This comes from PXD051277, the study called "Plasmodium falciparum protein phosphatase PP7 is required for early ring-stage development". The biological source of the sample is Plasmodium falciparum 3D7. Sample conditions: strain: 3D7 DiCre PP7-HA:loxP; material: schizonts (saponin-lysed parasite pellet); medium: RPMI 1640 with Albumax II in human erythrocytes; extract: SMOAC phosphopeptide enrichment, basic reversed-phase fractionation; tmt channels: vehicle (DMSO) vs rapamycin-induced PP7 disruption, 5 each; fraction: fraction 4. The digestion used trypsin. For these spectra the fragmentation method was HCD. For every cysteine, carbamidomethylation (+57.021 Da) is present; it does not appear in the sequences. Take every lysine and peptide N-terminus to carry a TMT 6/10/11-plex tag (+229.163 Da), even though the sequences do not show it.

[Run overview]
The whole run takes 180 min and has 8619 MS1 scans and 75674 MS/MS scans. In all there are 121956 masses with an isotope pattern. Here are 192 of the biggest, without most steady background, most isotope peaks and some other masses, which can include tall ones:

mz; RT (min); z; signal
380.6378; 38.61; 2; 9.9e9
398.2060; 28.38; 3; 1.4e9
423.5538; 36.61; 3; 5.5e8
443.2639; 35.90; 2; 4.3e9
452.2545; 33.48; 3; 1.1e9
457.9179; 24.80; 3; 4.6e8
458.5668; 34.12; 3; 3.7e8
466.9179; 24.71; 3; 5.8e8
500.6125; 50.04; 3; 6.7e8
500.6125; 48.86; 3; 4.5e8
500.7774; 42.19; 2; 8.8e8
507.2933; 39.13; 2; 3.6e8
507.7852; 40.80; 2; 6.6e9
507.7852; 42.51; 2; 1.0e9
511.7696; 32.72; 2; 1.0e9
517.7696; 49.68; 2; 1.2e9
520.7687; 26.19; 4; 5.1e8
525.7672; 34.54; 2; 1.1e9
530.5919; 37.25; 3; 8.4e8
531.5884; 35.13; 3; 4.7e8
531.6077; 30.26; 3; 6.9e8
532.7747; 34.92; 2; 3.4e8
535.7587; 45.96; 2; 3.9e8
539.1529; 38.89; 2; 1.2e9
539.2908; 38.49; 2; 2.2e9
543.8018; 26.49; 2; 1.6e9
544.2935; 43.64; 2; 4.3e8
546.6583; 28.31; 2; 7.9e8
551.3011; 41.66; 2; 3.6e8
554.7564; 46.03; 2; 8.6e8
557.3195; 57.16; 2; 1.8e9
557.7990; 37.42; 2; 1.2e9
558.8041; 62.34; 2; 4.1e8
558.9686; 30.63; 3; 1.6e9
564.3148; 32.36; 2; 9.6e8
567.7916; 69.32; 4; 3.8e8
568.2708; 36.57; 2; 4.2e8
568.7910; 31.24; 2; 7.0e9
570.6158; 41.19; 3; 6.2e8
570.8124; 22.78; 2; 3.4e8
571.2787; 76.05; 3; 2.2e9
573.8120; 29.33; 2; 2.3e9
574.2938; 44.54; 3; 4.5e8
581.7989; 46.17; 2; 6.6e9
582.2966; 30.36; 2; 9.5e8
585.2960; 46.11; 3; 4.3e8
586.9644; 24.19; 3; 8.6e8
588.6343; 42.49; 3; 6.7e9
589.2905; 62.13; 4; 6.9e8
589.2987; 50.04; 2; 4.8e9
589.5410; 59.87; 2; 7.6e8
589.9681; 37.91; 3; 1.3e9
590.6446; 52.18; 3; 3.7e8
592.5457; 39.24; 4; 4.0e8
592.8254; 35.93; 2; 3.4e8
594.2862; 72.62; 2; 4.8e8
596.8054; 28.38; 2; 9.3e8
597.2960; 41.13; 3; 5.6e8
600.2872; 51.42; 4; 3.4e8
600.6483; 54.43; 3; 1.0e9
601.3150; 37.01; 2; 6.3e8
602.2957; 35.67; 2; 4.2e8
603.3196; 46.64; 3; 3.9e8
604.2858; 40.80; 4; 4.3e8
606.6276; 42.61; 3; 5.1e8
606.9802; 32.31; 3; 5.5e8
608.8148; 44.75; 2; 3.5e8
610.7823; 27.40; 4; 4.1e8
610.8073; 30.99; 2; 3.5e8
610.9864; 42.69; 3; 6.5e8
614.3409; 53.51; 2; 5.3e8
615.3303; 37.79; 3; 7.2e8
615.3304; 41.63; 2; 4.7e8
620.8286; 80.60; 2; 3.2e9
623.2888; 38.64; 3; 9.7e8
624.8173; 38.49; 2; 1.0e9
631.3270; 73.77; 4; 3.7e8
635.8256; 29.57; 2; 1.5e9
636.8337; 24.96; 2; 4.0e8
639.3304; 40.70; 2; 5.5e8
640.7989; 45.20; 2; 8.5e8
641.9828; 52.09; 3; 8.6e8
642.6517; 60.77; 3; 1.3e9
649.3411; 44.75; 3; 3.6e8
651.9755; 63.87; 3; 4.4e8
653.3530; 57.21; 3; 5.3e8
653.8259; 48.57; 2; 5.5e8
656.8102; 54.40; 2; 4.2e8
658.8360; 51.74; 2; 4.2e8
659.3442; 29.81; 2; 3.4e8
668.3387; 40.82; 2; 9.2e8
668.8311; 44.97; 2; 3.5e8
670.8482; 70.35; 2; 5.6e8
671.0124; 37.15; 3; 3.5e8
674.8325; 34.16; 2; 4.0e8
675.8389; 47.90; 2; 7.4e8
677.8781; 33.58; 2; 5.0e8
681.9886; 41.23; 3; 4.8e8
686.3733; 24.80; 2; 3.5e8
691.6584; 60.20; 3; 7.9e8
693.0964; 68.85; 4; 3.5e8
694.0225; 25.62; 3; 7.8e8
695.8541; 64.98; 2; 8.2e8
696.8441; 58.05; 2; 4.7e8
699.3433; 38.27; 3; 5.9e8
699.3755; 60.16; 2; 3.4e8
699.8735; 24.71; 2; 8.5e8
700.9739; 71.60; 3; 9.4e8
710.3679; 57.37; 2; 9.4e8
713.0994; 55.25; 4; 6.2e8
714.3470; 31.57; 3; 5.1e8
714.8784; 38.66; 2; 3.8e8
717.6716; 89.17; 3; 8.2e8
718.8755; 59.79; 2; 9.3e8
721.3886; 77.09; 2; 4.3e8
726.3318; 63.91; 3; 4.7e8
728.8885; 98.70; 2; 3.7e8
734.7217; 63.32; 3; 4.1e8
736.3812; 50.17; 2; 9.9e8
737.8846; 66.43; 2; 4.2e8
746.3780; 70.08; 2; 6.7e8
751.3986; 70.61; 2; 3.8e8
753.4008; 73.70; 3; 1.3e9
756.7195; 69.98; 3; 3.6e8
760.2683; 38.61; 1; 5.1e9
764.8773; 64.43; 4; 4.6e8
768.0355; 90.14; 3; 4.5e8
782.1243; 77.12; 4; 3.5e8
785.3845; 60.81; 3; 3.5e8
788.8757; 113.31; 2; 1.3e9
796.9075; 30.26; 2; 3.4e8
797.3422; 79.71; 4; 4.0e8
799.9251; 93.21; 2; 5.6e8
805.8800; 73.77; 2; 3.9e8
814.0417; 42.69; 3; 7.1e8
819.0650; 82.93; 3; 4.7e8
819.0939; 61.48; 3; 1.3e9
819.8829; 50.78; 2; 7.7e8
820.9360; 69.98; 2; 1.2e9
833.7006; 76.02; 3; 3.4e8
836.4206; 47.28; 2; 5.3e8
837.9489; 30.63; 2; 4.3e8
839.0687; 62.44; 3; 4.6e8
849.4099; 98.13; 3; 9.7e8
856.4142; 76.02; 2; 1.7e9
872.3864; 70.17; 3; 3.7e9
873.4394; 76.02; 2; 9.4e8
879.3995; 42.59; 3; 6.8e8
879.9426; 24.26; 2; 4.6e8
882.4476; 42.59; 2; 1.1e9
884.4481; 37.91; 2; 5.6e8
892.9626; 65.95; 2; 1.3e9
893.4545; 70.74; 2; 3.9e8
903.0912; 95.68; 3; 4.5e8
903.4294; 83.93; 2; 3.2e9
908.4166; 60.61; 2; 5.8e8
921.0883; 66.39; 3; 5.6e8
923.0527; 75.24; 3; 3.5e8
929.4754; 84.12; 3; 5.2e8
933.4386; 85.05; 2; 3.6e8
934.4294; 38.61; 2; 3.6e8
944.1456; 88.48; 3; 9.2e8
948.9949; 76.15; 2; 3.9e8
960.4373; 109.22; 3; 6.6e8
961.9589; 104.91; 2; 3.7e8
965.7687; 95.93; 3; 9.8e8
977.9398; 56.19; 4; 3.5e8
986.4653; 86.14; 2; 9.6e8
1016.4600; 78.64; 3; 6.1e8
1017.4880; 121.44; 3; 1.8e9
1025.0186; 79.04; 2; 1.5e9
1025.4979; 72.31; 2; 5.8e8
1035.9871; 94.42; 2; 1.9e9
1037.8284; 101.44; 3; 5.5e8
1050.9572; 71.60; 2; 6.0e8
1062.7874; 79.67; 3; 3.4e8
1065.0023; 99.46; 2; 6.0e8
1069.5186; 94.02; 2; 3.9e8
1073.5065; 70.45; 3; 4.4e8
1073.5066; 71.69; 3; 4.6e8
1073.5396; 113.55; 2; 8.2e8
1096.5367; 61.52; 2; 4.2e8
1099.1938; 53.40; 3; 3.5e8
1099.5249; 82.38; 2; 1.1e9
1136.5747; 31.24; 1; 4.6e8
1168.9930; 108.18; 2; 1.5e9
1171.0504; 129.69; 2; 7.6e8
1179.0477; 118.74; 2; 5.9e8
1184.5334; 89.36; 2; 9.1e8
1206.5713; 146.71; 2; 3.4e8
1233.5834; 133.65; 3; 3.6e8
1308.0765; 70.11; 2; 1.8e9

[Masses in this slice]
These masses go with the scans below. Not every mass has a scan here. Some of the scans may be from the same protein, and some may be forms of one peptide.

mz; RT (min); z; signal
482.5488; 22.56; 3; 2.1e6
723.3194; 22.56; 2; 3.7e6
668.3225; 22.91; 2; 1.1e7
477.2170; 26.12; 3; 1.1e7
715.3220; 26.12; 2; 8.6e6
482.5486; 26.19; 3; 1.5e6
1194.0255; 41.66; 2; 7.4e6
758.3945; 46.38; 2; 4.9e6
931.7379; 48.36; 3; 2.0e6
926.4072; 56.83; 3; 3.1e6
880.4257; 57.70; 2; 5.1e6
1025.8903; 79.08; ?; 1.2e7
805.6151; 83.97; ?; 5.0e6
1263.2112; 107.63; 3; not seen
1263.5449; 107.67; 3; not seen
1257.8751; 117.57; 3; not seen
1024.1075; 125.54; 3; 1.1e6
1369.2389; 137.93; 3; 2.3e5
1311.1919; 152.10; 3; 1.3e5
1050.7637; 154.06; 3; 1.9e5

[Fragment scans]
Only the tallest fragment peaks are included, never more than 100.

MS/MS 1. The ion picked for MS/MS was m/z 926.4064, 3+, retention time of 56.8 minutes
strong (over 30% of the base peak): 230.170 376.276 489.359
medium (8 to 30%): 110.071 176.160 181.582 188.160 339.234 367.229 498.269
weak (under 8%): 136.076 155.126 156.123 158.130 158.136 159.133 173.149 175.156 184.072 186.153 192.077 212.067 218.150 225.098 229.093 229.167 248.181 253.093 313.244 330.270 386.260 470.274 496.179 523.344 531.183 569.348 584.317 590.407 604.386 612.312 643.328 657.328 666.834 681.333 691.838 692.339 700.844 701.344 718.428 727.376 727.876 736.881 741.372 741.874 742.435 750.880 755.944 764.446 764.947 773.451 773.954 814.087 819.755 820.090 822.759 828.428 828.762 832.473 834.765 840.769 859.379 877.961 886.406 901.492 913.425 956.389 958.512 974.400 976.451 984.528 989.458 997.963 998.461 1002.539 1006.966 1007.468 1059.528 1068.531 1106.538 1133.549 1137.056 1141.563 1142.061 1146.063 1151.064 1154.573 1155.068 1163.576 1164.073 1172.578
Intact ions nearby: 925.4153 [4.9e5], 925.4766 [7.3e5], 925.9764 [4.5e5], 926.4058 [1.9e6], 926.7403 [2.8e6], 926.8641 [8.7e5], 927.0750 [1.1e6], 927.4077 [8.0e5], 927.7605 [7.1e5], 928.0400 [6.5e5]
Interpretation: HMNSCDKS(ph)VT(ph)S(ph)NNDIK
Reliability: 55%
Runners-up: HMNS(ph)CDKS(ph)VTS(ph)NNDIK, 20%; HMNS(ph)CDKSVT(ph)S(ph)NNDIK, 15%
Localization is not certain.
Source protein: VPS13 domain-containing protein, putative (PF3D7_1346400, C0H5H6)
Ion assignments, assuming the first: 110.071 is immonium H; 230.170 is whole tag; 339.234 is a1; 367.229 is b1; 376.276 is y1; 470.274 is a2; 489.359 is y2; 498.269 is b2; 584.317 is a3; 604.386 is y3; 612.312 is b3; 657.328 is b7-18^2; 681.333 is b4-18; 700.844 is b8-98^2; 701.344 is b8-98^2 iso1; 718.428 is y4; 832.473 is y5; 859.379 is b5; 901.492 is y6-98; 956.389 is b6-18; 974.400 is b6

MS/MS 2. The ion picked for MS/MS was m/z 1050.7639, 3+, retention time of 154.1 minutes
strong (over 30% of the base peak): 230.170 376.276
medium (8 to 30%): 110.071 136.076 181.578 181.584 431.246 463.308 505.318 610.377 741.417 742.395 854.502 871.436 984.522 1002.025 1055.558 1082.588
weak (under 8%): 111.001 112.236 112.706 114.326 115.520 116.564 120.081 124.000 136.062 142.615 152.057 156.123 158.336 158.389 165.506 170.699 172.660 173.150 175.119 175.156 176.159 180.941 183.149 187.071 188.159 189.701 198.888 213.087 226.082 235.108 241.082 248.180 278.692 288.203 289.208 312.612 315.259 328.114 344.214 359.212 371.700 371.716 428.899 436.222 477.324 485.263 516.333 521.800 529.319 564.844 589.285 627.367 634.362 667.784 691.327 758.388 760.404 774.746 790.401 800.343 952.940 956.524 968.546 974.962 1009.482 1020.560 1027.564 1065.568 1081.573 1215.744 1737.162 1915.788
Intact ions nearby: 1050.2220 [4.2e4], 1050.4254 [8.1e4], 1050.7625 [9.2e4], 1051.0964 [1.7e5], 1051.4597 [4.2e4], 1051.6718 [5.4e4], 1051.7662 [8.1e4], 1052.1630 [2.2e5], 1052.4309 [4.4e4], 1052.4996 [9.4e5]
Interpretation: SNIT(ph)DEIAYS(ph)NS(ph)S(ph)HNNIMFSK
Reliability: 30%
Runners-up: SNIT(ph)DEIAY(ph)S(ph)NS(ph)SHNNIMFSK, 20%; SNIT(ph)DEIAY(ph)S(ph)NSS(ph)HNNIMFSK, 20%; SNIT(ph)DEIAY(ph)SNS(ph)S(ph)HNNIMFSK, 20%
Localization is not certain.
Source protein: VPS13 domain-containing protein, putative (PF3D7_1346400, C0H5H6)
Ion assignments, assuming the first: 110.071 is immonium H; 120.081 is immonium F; 136.076 is immonium Y; 230.170 is whole tag; 289.208 is a1; 376.276 is y1; 431.246 is b2; 463.308 is y2; 516.333 is a3; 610.377 is y3; 627.367 is b4-98; 741.417 is y4; 742.395 is b5-98; 854.502 is y5; 871.436 is b6-98; 968.546 is y6; 984.522 is b7-98; 1055.558 is b8-98; 1065.568 is y7-17; 1082.588 is y7

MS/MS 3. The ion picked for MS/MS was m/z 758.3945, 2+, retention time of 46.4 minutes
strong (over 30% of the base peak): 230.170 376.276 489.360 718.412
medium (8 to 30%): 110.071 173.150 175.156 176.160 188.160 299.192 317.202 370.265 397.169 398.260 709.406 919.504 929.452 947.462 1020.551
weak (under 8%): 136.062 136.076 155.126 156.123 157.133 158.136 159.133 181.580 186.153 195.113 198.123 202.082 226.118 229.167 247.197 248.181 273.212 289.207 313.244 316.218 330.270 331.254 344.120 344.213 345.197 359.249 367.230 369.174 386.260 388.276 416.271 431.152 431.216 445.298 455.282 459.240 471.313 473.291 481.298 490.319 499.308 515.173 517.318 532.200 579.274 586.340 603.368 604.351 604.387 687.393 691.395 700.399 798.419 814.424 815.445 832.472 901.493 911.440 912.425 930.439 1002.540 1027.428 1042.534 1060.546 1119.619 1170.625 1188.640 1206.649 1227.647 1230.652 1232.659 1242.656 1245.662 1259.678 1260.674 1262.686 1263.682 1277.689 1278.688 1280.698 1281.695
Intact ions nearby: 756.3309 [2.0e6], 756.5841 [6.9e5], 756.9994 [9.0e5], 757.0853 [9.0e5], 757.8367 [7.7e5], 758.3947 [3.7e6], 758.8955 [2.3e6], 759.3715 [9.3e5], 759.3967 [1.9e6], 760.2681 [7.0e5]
Interpretation: S(ph)VTSNNDIK
Reliability: 98%
Runners-up: none in contention
Source protein: VPS13 domain-containing protein, putative (PF3D7_1346400, C0H5H6)
Ion assignments: 230.170 is whole tag; 344.120 is internal-NND; 359.249 is y1-17; 369.174 is a1; 376.276 is y1; 397.169 is b1; 398.260 is b2-98; 431.152 is internal-SNND; 489.360 is y2; 499.308 is b3-98; 579.274 is b3-18; 586.340 is b4-98; 604.387 is y3; 709.406 is precursor-98^2; 814.424 is b6-98; 815.445 is y5-17; 832.472 is y5; 901.493 is y6-18; 919.504 is y6; 929.452 is b7-98; 1002.540 is y7-18; 1020.551 is y7; 1027.428 is b7; 1042.534 is b8-98; 1119.619 is y8

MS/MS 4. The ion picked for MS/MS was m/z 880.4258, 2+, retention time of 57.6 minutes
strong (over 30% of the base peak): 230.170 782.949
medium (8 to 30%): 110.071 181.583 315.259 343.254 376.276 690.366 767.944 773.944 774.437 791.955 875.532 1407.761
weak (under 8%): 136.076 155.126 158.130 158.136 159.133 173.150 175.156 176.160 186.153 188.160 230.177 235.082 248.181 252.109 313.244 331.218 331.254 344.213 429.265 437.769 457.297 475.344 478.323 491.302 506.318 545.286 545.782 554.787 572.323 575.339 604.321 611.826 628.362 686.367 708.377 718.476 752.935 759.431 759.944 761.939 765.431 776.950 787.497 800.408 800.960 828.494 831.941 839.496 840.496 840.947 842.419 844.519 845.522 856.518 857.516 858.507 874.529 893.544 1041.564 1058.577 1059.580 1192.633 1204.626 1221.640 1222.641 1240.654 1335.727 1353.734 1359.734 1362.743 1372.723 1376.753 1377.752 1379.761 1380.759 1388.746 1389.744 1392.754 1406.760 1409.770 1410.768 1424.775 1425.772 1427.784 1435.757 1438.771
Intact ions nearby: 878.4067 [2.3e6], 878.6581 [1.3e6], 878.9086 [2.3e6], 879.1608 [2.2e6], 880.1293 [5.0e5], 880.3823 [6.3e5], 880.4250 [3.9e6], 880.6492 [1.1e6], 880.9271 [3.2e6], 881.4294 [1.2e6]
Interpretation: IYS(ph)DSS(ph)SRVK
Reliability: 65%
Runners-up: IYS(ph)DS(ph)SSRVK, 30%
Localization is not certain.
Source protein: VPS13 domain-containing protein, putative (PF3D7_1346400, C0H5H6)
Ion assignments, assuming the first: 136.076 is immonium Y; 230.170 is whole tag; 315.259 is a1; 343.254 is b1; 376.276 is y1; 437.769 is y6-98^2; 475.344 is y2; 478.323 is a2; 506.318 is b2; 575.339 is b3-98; 690.366 is b4-98; 718.476 is y4; 787.497 is y5-98; 874.529 is y6-98

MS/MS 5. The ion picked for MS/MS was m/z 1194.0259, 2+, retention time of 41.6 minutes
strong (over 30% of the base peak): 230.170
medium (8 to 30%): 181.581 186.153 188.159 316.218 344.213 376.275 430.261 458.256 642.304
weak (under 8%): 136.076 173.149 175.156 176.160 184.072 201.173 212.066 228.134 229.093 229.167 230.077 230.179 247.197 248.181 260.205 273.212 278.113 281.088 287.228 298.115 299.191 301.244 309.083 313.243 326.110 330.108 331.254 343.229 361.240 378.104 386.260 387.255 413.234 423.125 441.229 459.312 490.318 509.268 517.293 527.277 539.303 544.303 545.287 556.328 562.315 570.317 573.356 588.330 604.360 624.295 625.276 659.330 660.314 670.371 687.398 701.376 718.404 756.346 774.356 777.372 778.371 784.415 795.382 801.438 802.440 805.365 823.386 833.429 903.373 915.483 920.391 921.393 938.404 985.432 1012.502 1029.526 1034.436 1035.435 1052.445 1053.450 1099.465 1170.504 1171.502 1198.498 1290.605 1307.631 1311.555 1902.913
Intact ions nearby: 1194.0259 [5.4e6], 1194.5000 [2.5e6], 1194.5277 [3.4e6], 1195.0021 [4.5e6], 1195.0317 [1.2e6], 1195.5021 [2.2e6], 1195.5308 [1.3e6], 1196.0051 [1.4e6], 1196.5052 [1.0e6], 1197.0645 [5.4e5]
Interpretation: NNS(ph)NDNNNINMDNNNK
Reliability: 95%
Runners-up: none in contention
Source protein: VPS13 domain-containing protein, putative (PF3D7_1346400, C0H5H6)
Ion assignments: 230.170 is whole tag; 316.218 is a1; 344.213 is b1; 376.275 is y1; 430.261 is a2; 441.229 is b2-17; 458.256 is b2; 490.318 is y2; 527.277 is b3-98; 604.360 is y3; 701.376 is y4-17; 718.404 is y4; 756.346 is b5-98; 833.429 is y5

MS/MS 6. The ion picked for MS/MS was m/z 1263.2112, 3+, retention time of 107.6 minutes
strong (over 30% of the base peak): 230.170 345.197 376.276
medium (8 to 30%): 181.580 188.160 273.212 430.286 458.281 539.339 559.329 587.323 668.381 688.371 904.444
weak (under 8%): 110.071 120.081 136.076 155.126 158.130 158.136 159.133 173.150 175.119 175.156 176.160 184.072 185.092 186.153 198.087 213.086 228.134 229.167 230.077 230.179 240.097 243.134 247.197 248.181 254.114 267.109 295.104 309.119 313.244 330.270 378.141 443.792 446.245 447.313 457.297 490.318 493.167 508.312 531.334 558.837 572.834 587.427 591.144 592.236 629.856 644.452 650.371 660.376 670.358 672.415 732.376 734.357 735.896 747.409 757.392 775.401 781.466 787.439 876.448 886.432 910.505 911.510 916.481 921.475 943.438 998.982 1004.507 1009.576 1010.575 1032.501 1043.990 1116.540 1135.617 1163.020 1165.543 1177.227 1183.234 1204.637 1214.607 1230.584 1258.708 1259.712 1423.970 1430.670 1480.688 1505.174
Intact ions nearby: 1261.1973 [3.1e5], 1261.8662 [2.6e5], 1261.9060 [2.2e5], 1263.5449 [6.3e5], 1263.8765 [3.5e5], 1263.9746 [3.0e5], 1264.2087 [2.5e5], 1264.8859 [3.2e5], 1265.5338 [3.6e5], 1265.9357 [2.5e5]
Interpretation: DIETSEQM(ox)NSLNDFSRCDS(ph)GS(ph)VELEYK
Reliability: 35%
Runners-up: DIETSEQM(ox)NS(ph)LNDFSRCDSGS(ph)VELEYK, 25%; DIETSEQM(ox)NS(ph)LNDFSRCDS(ph)GSVELEYK, 15%; DIETSEQM(ox)NSLNDFS(ph)RCDSGS(ph)VELEYK, 10%; something else, 15%
Localization is not certain.
Source protein: VPS13 domain-containing protein, putative (PF3D7_1346400, C0H5H6)
Ion assignments, assuming the first: 120.081 is immonium F; 136.076 is immonium Y; 228.134 is internal-LN; 230.077 is internal-ND; 230.170 is whole tag; 243.134 is internal-IE; 345.197 is b1; 376.276 is y1; 430.286 is a2; 458.281 is b2; 539.339 is y2; 559.329 is a3; 587.323 is b3; 650.371 is y3-18; 660.376 is a4; 668.381 is y3; 670.358 is b4-18; 688.371 is b4; 747.409 is a5; 757.392 is b5-18; 775.401 is b5; 781.466 is y4; 876.448 is a6; 886.432 is b6-18; 904.444 is b6; 910.505 is y5; 911.510 is y5 iso1; 1004.507 is a7; 1009.576 is y6; 1010.575 is y6 iso1; 1032.501 is b7; 1135.617 is y8-98

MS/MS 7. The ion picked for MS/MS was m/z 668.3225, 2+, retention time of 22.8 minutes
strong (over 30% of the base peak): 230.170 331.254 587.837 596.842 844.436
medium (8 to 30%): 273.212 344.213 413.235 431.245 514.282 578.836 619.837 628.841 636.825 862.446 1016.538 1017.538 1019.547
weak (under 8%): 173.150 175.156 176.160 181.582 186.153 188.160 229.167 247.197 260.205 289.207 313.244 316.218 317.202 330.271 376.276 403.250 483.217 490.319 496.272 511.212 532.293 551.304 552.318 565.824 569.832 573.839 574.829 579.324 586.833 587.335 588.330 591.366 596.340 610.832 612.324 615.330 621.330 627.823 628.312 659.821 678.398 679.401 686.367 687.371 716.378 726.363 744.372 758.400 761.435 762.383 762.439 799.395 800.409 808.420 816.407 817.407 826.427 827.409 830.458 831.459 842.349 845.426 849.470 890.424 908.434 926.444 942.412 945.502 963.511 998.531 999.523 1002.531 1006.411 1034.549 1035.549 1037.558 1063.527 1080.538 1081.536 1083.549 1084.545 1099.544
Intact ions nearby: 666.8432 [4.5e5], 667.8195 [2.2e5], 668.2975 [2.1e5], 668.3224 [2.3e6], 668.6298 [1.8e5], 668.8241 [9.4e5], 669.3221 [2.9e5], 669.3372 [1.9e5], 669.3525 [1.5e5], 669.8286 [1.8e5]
Interpretation: NS(ph)M(ox)STNK
Reliability: 85%
Runners-up: something else, 15%
Source protein: VPS13 domain-containing protein, putative (PF3D7_1346400, C0H5H6)
Ion assignments: 230.170 is whole tag; 316.218 is a1; 344.213 is b1; 376.276 is y1; 413.235 is b2-98; 483.217 is a2; 490.319 is y2; 511.212 is b2; 591.366 is y3; 678.398 is y4; 761.435 is y5-64

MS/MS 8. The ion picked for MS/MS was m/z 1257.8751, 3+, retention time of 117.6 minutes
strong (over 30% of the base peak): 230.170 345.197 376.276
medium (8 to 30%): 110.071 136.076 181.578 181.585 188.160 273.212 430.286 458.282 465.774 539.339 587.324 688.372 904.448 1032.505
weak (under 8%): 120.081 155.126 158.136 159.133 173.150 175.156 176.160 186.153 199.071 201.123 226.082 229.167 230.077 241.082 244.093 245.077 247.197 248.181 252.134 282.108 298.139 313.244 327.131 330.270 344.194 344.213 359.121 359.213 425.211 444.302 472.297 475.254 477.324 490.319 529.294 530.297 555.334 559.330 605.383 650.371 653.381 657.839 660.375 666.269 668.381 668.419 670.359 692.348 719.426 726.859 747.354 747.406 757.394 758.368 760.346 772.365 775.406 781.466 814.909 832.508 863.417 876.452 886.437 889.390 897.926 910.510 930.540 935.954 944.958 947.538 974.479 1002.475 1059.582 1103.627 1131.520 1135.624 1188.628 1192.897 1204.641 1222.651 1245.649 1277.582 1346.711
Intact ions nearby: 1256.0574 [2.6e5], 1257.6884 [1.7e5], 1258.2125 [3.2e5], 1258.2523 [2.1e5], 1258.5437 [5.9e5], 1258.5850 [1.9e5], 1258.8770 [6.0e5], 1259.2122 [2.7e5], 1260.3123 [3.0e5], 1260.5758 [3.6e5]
Interpretation: DIETSEQMNS(ph)LNDFSRCDSGS(ph)VELEYK
Reliability: 40%
Runners-up: DIETSEQMNSLNDFS(ph)RCDSGS(ph)VELEYK, 20%; DIETSEQMNS(ph)LNDFSRCDS(ph)GSVELEYK, 20%; DIETSEQMNSLNDFS(ph)RCDS(ph)GSVELEYK, 10%
Localization is not certain.
Source protein: VPS13 domain-containing protein, putative (PF3D7_1346400, C0H5H6)
Ion assignments, assuming the first: 120.081 is immonium F; 136.076 is immonium Y; 230.170 is whole tag; 345.197 is b1; 376.276 is y1; 430.286 is a2; 458.282 is b2; 539.339 is y2; 559.330 is a3; 587.324 is b3; 650.371 is y3-18; 660.375 is a4; 668.381 is y3; 670.359 is b4-18; 688.372 is b4; 747.406 is a5; 757.394 is b5-18; 775.406 is b5; 781.466 is y4; 876.452 is a6; 886.437 is b6-18; 904.448 is b6; 910.510 is y5; 1032.505 is b7; 1135.624 is y8-98; 1222.651 is y9-98; 1277.582 is b9

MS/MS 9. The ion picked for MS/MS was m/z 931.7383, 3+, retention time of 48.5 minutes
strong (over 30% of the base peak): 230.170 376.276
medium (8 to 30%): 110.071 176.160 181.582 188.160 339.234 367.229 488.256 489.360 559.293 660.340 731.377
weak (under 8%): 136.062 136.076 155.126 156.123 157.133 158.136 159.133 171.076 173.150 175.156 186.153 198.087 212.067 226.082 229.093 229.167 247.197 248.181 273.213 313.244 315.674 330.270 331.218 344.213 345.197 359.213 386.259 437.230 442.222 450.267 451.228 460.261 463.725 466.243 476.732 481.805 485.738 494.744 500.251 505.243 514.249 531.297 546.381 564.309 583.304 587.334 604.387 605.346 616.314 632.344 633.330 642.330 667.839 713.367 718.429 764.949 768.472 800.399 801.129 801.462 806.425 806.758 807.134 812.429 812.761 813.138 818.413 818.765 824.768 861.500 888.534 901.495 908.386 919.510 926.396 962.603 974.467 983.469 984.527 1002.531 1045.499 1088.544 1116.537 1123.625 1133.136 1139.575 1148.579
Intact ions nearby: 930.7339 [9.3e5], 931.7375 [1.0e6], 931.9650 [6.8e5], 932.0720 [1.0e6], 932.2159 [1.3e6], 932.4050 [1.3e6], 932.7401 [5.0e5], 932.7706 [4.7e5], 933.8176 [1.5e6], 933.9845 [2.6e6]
Interpretation: HM(ox)NS(ph)CDKS(ph)VT(ph)SNNDIK
Reliability: 40%
Runners-up: HM(ox)NS(ph)CDKS(ph)VTS(ph)NNDIK, 20%; HM(ox)NSCDKS(ph)VT(ph)S(ph)NNDIK, 5%; HM(ox)NS(ph)CDKSVT(ph)S(ph)NNDIK, 5%; something else, 30%
Localization is not certain.
Source protein: VPS13 domain-containing protein, putative (PF3D7_1346400, C0H5H6), if the peptide is right
Ion assignments, assuming the first: 110.071 is immonium H; 230.170 is whole tag; 339.234 is a1; 367.229 is b1; 376.276 is y1; 450.267 is b2-64; 460.261 is y6^2; 489.360 is y2; 564.309 is b3-64; 604.387 is y3; 718.429 is y4; 901.495 is y6-18; 919.510 is y6

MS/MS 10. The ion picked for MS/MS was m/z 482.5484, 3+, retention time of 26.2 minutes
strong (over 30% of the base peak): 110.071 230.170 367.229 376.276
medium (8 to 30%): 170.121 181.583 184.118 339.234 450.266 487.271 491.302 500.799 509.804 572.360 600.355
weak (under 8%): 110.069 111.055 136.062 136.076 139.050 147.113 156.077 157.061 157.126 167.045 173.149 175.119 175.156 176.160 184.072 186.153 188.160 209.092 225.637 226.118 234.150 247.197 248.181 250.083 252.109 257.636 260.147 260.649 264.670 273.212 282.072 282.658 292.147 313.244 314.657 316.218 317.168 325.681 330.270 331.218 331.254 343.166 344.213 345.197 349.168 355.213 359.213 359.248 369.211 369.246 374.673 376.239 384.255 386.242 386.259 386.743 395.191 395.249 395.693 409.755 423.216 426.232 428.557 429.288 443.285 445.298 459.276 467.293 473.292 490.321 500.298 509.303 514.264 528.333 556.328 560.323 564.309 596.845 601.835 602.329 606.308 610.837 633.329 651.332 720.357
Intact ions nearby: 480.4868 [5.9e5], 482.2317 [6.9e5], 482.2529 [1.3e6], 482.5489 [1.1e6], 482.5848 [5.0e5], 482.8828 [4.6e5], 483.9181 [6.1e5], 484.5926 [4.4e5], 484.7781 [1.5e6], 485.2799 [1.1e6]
Interpretation: HM(ox)NS(ph)CDK
Reliability: 99%
Runners-up: none in contention
Source protein: VPS13 domain-containing protein, putative (PF3D7_1346400, C0H5H6)
Ion assignments: 110.071 is immonium H; 184.118 is b1^2; 230.170 is whole tag; 257.636 is b2^2; 314.657 is b3^2; 317.168 is y3-18^2; 339.234 is a1; 349.168 is b4-98^2; 359.248 is y1-17; 367.229 is b1; 376.276 is y1; 450.266 is b2-64; 473.292 is y2-18; 491.302 is y2; 514.264 is b2; 564.309 is b3-64; 633.329 is y3-18; 651.332 is y3; 720.357 is y4-98

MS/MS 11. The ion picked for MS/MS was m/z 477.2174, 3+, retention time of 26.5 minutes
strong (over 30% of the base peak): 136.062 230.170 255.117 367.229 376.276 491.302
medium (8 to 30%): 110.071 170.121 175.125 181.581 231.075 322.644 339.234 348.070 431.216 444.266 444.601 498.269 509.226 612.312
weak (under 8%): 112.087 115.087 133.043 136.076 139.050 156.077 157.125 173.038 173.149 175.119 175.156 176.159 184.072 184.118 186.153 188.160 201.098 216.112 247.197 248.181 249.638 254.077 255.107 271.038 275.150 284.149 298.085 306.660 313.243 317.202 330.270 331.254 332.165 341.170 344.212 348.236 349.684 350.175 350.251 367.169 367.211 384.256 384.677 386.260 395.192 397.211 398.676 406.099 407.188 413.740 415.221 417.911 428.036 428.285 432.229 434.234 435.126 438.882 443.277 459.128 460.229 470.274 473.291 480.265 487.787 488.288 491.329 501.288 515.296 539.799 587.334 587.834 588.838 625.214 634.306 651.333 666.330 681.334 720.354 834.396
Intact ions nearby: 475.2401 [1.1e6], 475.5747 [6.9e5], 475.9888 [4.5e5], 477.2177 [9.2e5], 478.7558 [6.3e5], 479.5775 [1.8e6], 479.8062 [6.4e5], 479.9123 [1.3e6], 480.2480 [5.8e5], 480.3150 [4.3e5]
Relative to scan 10, this peptide measures about 15.99 Da lighter. Recurring here: that scan's b1, b1^2, y1, y2 and y3. Shifted by that mass, divided by the ion's charge: scan 10's b2 to 498.269, b2^2 to 249.638, b3^2 to 306.660.
Interpretation: HMNS(ph)CDK
Reliability: 99%
Runners-up: none in contention
Source protein: VPS13 domain-containing protein, putative (PF3D7_1346400, C0H5H6)
Ion assignments: 110.071 is immonium H; 133.043 is immonium C(cam); 184.118 is b1^2; 230.170 is whole tag; 249.638 is b2^2; 306.660 is b3^2; 339.234 is a1; 341.170 is b4-98^2; 367.229 is b1; 376.276 is y1; 470.274 is a2; 473.291 is y2-18; 491.302 is y2; 498.269 is b2; 612.312 is b3; 634.306 is y3-17; 651.333 is y3; 681.334 is b4-98; 720.354 is y4-98; 834.396 is y5-98

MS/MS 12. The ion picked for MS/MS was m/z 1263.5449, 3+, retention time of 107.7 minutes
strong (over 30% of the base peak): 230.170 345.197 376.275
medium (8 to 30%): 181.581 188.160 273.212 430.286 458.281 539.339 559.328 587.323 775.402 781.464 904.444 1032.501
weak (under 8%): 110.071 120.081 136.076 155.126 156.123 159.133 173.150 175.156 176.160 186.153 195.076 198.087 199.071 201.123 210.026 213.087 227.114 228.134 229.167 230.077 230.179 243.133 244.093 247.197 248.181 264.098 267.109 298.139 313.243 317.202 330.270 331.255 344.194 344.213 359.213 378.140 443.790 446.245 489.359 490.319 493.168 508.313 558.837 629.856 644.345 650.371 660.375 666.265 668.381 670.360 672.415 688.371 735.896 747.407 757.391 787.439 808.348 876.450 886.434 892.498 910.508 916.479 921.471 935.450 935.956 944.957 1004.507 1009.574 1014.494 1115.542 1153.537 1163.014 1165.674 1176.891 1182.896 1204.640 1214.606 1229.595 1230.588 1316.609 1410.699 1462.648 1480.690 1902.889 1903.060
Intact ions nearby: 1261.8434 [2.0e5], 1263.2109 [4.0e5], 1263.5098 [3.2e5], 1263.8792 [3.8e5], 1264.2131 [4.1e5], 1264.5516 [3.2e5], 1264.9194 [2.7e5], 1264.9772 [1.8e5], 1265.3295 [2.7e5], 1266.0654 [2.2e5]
Interpretation: DIETSEQM(ox)NS(ph)LNDFSRCDS(ph)GSVELEYK selected as M+1
Reliability: 35%
Runners-up: DIETSEQM(ox)NS(ph)LNDFSRCDSGS(ph)VELEYK selected as M+1, 25%; DIETSEQM(ox)NS(ph)LNDFS(ph)RCDSGSVELEYK selected as M+1, 15%; DIETSEQM(ox)NSLNDFSRCDS(ph)GS(ph)VELEYK selected as M+1, 10%; something else, 15%
Localization is not certain.
Source protein: VPS13 domain-containing protein, putative (PF3D7_1346400, C0H5H6)
Ion assignments, assuming the first: 120.081 is immonium F; 136.076 is immonium Y; 228.134 is internal-LN; 230.077 is internal-ND; 230.170 is whole tag; 243.133 is internal-IE; 317.202 is a1; 345.197 is b1; 376.275 is y1; 430.286 is a2; 458.281 is b2; 539.339 is y2; 559.328 is a3; 587.323 is b3; 650.371 is y3-18; 660.375 is a4; 668.381 is y3; 670.360 is b4-18; 688.371 is b4; 747.407 is a5; 757.391 is b5-18; 775.402 is b5; 781.464 is y4; 876.450 is a6; 886.434 is b6-18; 892.498 is y5-18; 904.444 is b6; 910.508 is y5; 1004.507 is a7; 1009.574 is y6; 1014.494 is b7-18; 1032.501 is b7; 1115.542 is y17-98^2

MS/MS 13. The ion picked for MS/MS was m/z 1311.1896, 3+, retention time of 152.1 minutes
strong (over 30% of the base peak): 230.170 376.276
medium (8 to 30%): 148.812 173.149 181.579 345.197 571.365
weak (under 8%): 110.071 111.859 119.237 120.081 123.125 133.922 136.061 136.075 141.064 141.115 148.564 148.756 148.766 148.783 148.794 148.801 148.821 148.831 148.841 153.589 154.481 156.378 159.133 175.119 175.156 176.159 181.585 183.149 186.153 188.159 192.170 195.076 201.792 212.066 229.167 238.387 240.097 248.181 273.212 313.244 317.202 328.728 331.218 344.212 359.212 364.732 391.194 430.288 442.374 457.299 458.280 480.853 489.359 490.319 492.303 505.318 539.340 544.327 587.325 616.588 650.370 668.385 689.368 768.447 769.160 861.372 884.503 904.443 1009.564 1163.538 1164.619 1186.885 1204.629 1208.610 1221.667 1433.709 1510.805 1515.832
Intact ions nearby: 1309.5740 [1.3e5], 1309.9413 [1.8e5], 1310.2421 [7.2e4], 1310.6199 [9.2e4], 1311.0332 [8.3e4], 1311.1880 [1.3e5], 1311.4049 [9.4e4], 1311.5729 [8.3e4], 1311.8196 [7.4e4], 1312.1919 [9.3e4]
Interpretation: DIETSEQMNS(ph)LNDFS(ph)RCDS(ph)GS(ph)VELEYK
Reliability: 60%
Runners-up: something else, 40%
Source protein: VPS13 domain-containing protein, putative (PF3D7_1346400, C0H5H6), if the peptide is right
Ion assignments: 120.081 is immonium F; 136.075 is immonium Y; 230.170 is whole tag; 317.202 is a1; 345.197 is b1; 376.276 is y1; 430.288 is a2; 458.280 is b2; 539.340 is y2; 587.325 is b3; 650.370 is y3-18; 668.385 is y3; 904.443 is b6; 1009.564 is y6; 1163.538 is b8

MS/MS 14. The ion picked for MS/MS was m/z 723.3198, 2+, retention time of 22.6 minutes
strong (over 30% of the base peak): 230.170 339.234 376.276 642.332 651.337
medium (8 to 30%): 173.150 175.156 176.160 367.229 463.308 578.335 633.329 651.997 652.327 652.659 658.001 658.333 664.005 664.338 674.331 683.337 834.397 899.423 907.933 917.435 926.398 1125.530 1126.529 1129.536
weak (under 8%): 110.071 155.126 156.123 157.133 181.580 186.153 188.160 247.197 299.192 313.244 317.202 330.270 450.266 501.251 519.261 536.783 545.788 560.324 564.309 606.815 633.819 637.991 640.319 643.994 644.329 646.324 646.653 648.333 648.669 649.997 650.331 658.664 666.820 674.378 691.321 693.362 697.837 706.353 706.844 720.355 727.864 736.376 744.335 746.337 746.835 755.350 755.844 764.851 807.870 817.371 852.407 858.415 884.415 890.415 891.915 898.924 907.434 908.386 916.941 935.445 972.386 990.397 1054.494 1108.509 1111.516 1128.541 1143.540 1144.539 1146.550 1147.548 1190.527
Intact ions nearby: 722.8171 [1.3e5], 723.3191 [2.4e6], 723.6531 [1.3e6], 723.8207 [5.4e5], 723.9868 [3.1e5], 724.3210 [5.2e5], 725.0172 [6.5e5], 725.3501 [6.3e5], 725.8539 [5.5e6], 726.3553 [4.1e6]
The same neutral mass as scan 10, in a different charge state, but 4 min earlier. Shared peaks include scan 10's b1, y1 and y3.
Interpretation: HM(ox)NS(ph)CDK
Reliability: 98%
Runners-up: none in contention
Source protein: VPS13 domain-containing protein, putative (PF3D7_1346400, C0H5H6)
Ion assignments: 110.071 is immonium H; 230.170 is whole tag; 339.234 is a1; 367.229 is b1; 376.276 is y1; 450.266 is b2-64; 564.309 is b3-64; 633.329 is y3-18; 651.337 is y3; 674.331 is precursor-98^2; 691.321 is precursor-64^2; 720.355 is y4-98; 834.397 is y5-98; 972.386 is b6-98

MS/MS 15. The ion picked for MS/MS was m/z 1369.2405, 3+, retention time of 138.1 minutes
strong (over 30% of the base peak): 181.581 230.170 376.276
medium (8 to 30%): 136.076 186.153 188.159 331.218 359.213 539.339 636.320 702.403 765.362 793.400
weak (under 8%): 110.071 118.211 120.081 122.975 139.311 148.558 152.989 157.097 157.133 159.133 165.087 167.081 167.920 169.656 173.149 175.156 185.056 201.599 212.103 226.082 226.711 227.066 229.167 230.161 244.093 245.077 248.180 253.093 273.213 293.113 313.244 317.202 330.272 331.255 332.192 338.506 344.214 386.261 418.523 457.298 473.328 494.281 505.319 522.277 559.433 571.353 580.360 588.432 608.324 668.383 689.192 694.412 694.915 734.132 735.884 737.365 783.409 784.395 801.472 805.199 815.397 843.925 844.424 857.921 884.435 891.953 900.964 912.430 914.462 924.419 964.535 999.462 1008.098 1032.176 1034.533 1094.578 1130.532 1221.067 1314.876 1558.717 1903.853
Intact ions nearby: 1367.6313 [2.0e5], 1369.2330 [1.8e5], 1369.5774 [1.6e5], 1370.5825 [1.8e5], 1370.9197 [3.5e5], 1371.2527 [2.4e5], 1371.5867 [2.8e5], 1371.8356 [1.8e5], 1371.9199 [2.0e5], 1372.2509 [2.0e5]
Interpretation: EYNEFSNKDEIYT(ph)DS(ph)S(ph)NM(ox)MEYVYYK
Reliability: 35%
Runners-up: EYNEFSNKDEIY(ph)TDS(ph)S(ph)NM(ox)MEYVYYK, 20%; EYNEFSNKDEIY(ph)T(ph)DSS(ph)NM(ox)MEYVYYK, 15%; EYNEFSNKDEIY(ph)T(ph)DS(ph)SNM(ox)MEYVYYK, 15%; something else, 15%
Localization is not certain.
Source protein: VPS13 domain-containing protein, putative (PF3D7_1346400, C0H5H6), if the peptide is right
Ion assignments, assuming the first: 120.081 is immonium F; 136.076 is immonium Y; 230.170 is whole tag; 331.218 is a1; 359.213 is b1; 376.276 is y1; 494.281 is a2; 522.277 is b2; 539.339 is y2; 608.324 is a3; 636.320 is b3; 702.403 is y3; 735.884 is b8^2; 737.365 is a4; 765.362 is b4; 784.395 is b9-18^2; 793.400 is b9^2; 801.472 is y4; 857.921 is b10^2; 884.435 is a5; 912.430 is b5; 914.462 is b11^2; 964.535 is y5; 999.462 is b6

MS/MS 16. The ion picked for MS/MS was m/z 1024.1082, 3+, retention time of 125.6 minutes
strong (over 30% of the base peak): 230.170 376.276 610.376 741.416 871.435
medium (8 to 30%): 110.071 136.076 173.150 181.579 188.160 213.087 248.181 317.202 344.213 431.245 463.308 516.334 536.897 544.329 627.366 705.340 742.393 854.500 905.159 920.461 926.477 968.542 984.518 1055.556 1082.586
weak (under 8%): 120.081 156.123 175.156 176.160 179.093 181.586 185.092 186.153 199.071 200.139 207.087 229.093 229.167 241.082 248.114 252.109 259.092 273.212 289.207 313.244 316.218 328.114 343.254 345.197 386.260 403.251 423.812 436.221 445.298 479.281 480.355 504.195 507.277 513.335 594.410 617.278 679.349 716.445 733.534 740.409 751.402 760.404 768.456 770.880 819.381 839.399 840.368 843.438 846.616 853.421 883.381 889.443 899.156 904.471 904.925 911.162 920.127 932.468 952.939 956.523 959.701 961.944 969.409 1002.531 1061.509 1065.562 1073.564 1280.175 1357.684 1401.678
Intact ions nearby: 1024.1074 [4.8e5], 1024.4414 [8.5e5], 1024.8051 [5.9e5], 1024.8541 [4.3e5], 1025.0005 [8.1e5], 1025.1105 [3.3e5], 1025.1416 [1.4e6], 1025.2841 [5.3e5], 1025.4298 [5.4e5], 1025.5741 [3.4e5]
Interpretation: SNIT(ph)DEIAYS(ph)NS(ph)SHNNIMFSK
Reliability: 20%
Runners-up: SNIT(ph)DEIAYS(ph)NSS(ph)HNNIMFSK, 20%; SNIT(ph)DEIAYSNS(ph)S(ph)HNNIMFSK, 15%; SNIT(ph)DEIAY(ph)SNS(ph)SHNNIMFSK, 15%; something else, 30%
Localization is not certain.
Source protein: VPS13 domain-containing protein, putative (PF3D7_1346400, C0H5H6), if the peptide is right
Ion assignments, assuming the first: 110.071 is immonium H; 120.081 is immonium F; 136.076 is immonium Y; 229.093 is internal-NN; 230.170 is whole tag; 252.109 is internal-HN; 289.207 is a1; 317.202 is b1; 376.276 is y1; 403.251 is a2; 431.245 is b2; 445.298 is y2-18; 463.308 is y2; 516.334 is a3; 544.329 is b3; 610.376 is y3; 627.366 is b4-98; 741.416 is y4; 742.393 is b5-98; 840.368 is b5; 854.500 is y5; 871.435 is b6-98; 968.542 is y6; 969.409 is b6; 984.518 is b7-98; 1055.556 is b8-98; 1065.562 is y7-17; 1082.586 is y7

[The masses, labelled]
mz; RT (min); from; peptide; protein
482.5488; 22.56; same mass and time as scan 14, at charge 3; HM(ox)NS(ph)CDK; VPS13 domain-containing protein, putative (C0H5H6)
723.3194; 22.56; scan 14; HM(ox)NS(ph)CDK; VPS13 domain-containing protein, putative (C0H5H6)
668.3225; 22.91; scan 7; NS(ph)M(ox)STNK; VPS13 domain-containing protein, putative (C0H5H6)
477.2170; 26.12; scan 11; HMNS(ph)CDK; VPS13 domain-containing protein, putative (C0H5H6)
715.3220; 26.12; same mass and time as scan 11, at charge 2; HMNS(ph)CDK; VPS13 domain-containing protein, putative (C0H5H6)
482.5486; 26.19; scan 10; HM(ox)NS(ph)CDK; VPS13 domain-containing protein, putative (C0H5H6)
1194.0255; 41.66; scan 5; NNS(ph)NDNNNINMDNNNK; VPS13 domain-containing protein, putative (C0H5H6)
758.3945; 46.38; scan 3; S(ph)VTSNNDIK; VPS13 domain-containing protein, putative (C0H5H6)
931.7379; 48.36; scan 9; HM(ox)NS(ph)CDKS(ph)VT(ph)SNNDIK (only a guess); VPS13 domain-containing protein, putative (C0H5H6), if the peptide is right
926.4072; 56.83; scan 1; HMNSCDKS(ph)VT(ph)S(ph)NNDIK (site uncertain); VPS13 domain-containing protein, putative (C0H5H6)
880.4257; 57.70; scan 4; IYS(ph)DSS(ph)SRVK (site uncertain); VPS13 domain-containing protein, putative (C0H5H6)
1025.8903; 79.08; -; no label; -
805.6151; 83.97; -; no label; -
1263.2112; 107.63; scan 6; DIETSEQM(ox)NSLNDFSRCDS(ph)GS(ph)VELEYK (site uncertain); VPS13 domain-containing protein, putative (C0H5H6)
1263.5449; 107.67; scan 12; DIETSEQM(ox)NS(ph)LNDFSRCDS(ph)GSVELEYK selected as M+1 (site uncertain); VPS13 domain-containing protein, putative (C0H5H6)
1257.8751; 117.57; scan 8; DIETSEQMNS(ph)LNDFSRCDSGS(ph)VELEYK (site uncertain); VPS13 domain-containing protein, putative (C0H5H6)
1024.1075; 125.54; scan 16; SNIT(ph)DEIAYS(ph)NS(ph)SHNNIMFSK (only a guess); VPS13 domain-containing protein, putative (C0H5H6), if the peptide is right
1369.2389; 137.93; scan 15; EYNEFSNKDEIYT(ph)DS(ph)S(ph)NM(ox)MEYVYYK (only a guess); VPS13 domain-containing protein, putative (C0H5H6), if the peptide is right
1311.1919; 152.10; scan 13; DIETSEQMNS(ph)LNDFS(ph)RCDS(ph)GS(ph)VELEYK (uncertain); VPS13 domain-containing protein, putative (C0H5H6), if the peptide is right
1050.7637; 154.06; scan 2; SNIT(ph)DEIAYS(ph)NS(ph)S(ph)HNNIMFSK (site uncertain); VPS13 domain-containing protein, putative (C0H5H6)

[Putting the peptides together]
- Scans 1, 2, 3, 4, 5, 6, 7, 8, 10, 11, 12 and 14: 8 peptides of VPS13 domain-containing protein, putative (PF3D7_1346400, C0H5H6). These scans cover residues 3021-3036, 3526-3552, 4165-4171, 4551-4560 and 5183-5219 of its 5988 residues. Scans 9, 13, 15 and 16 may belong here too.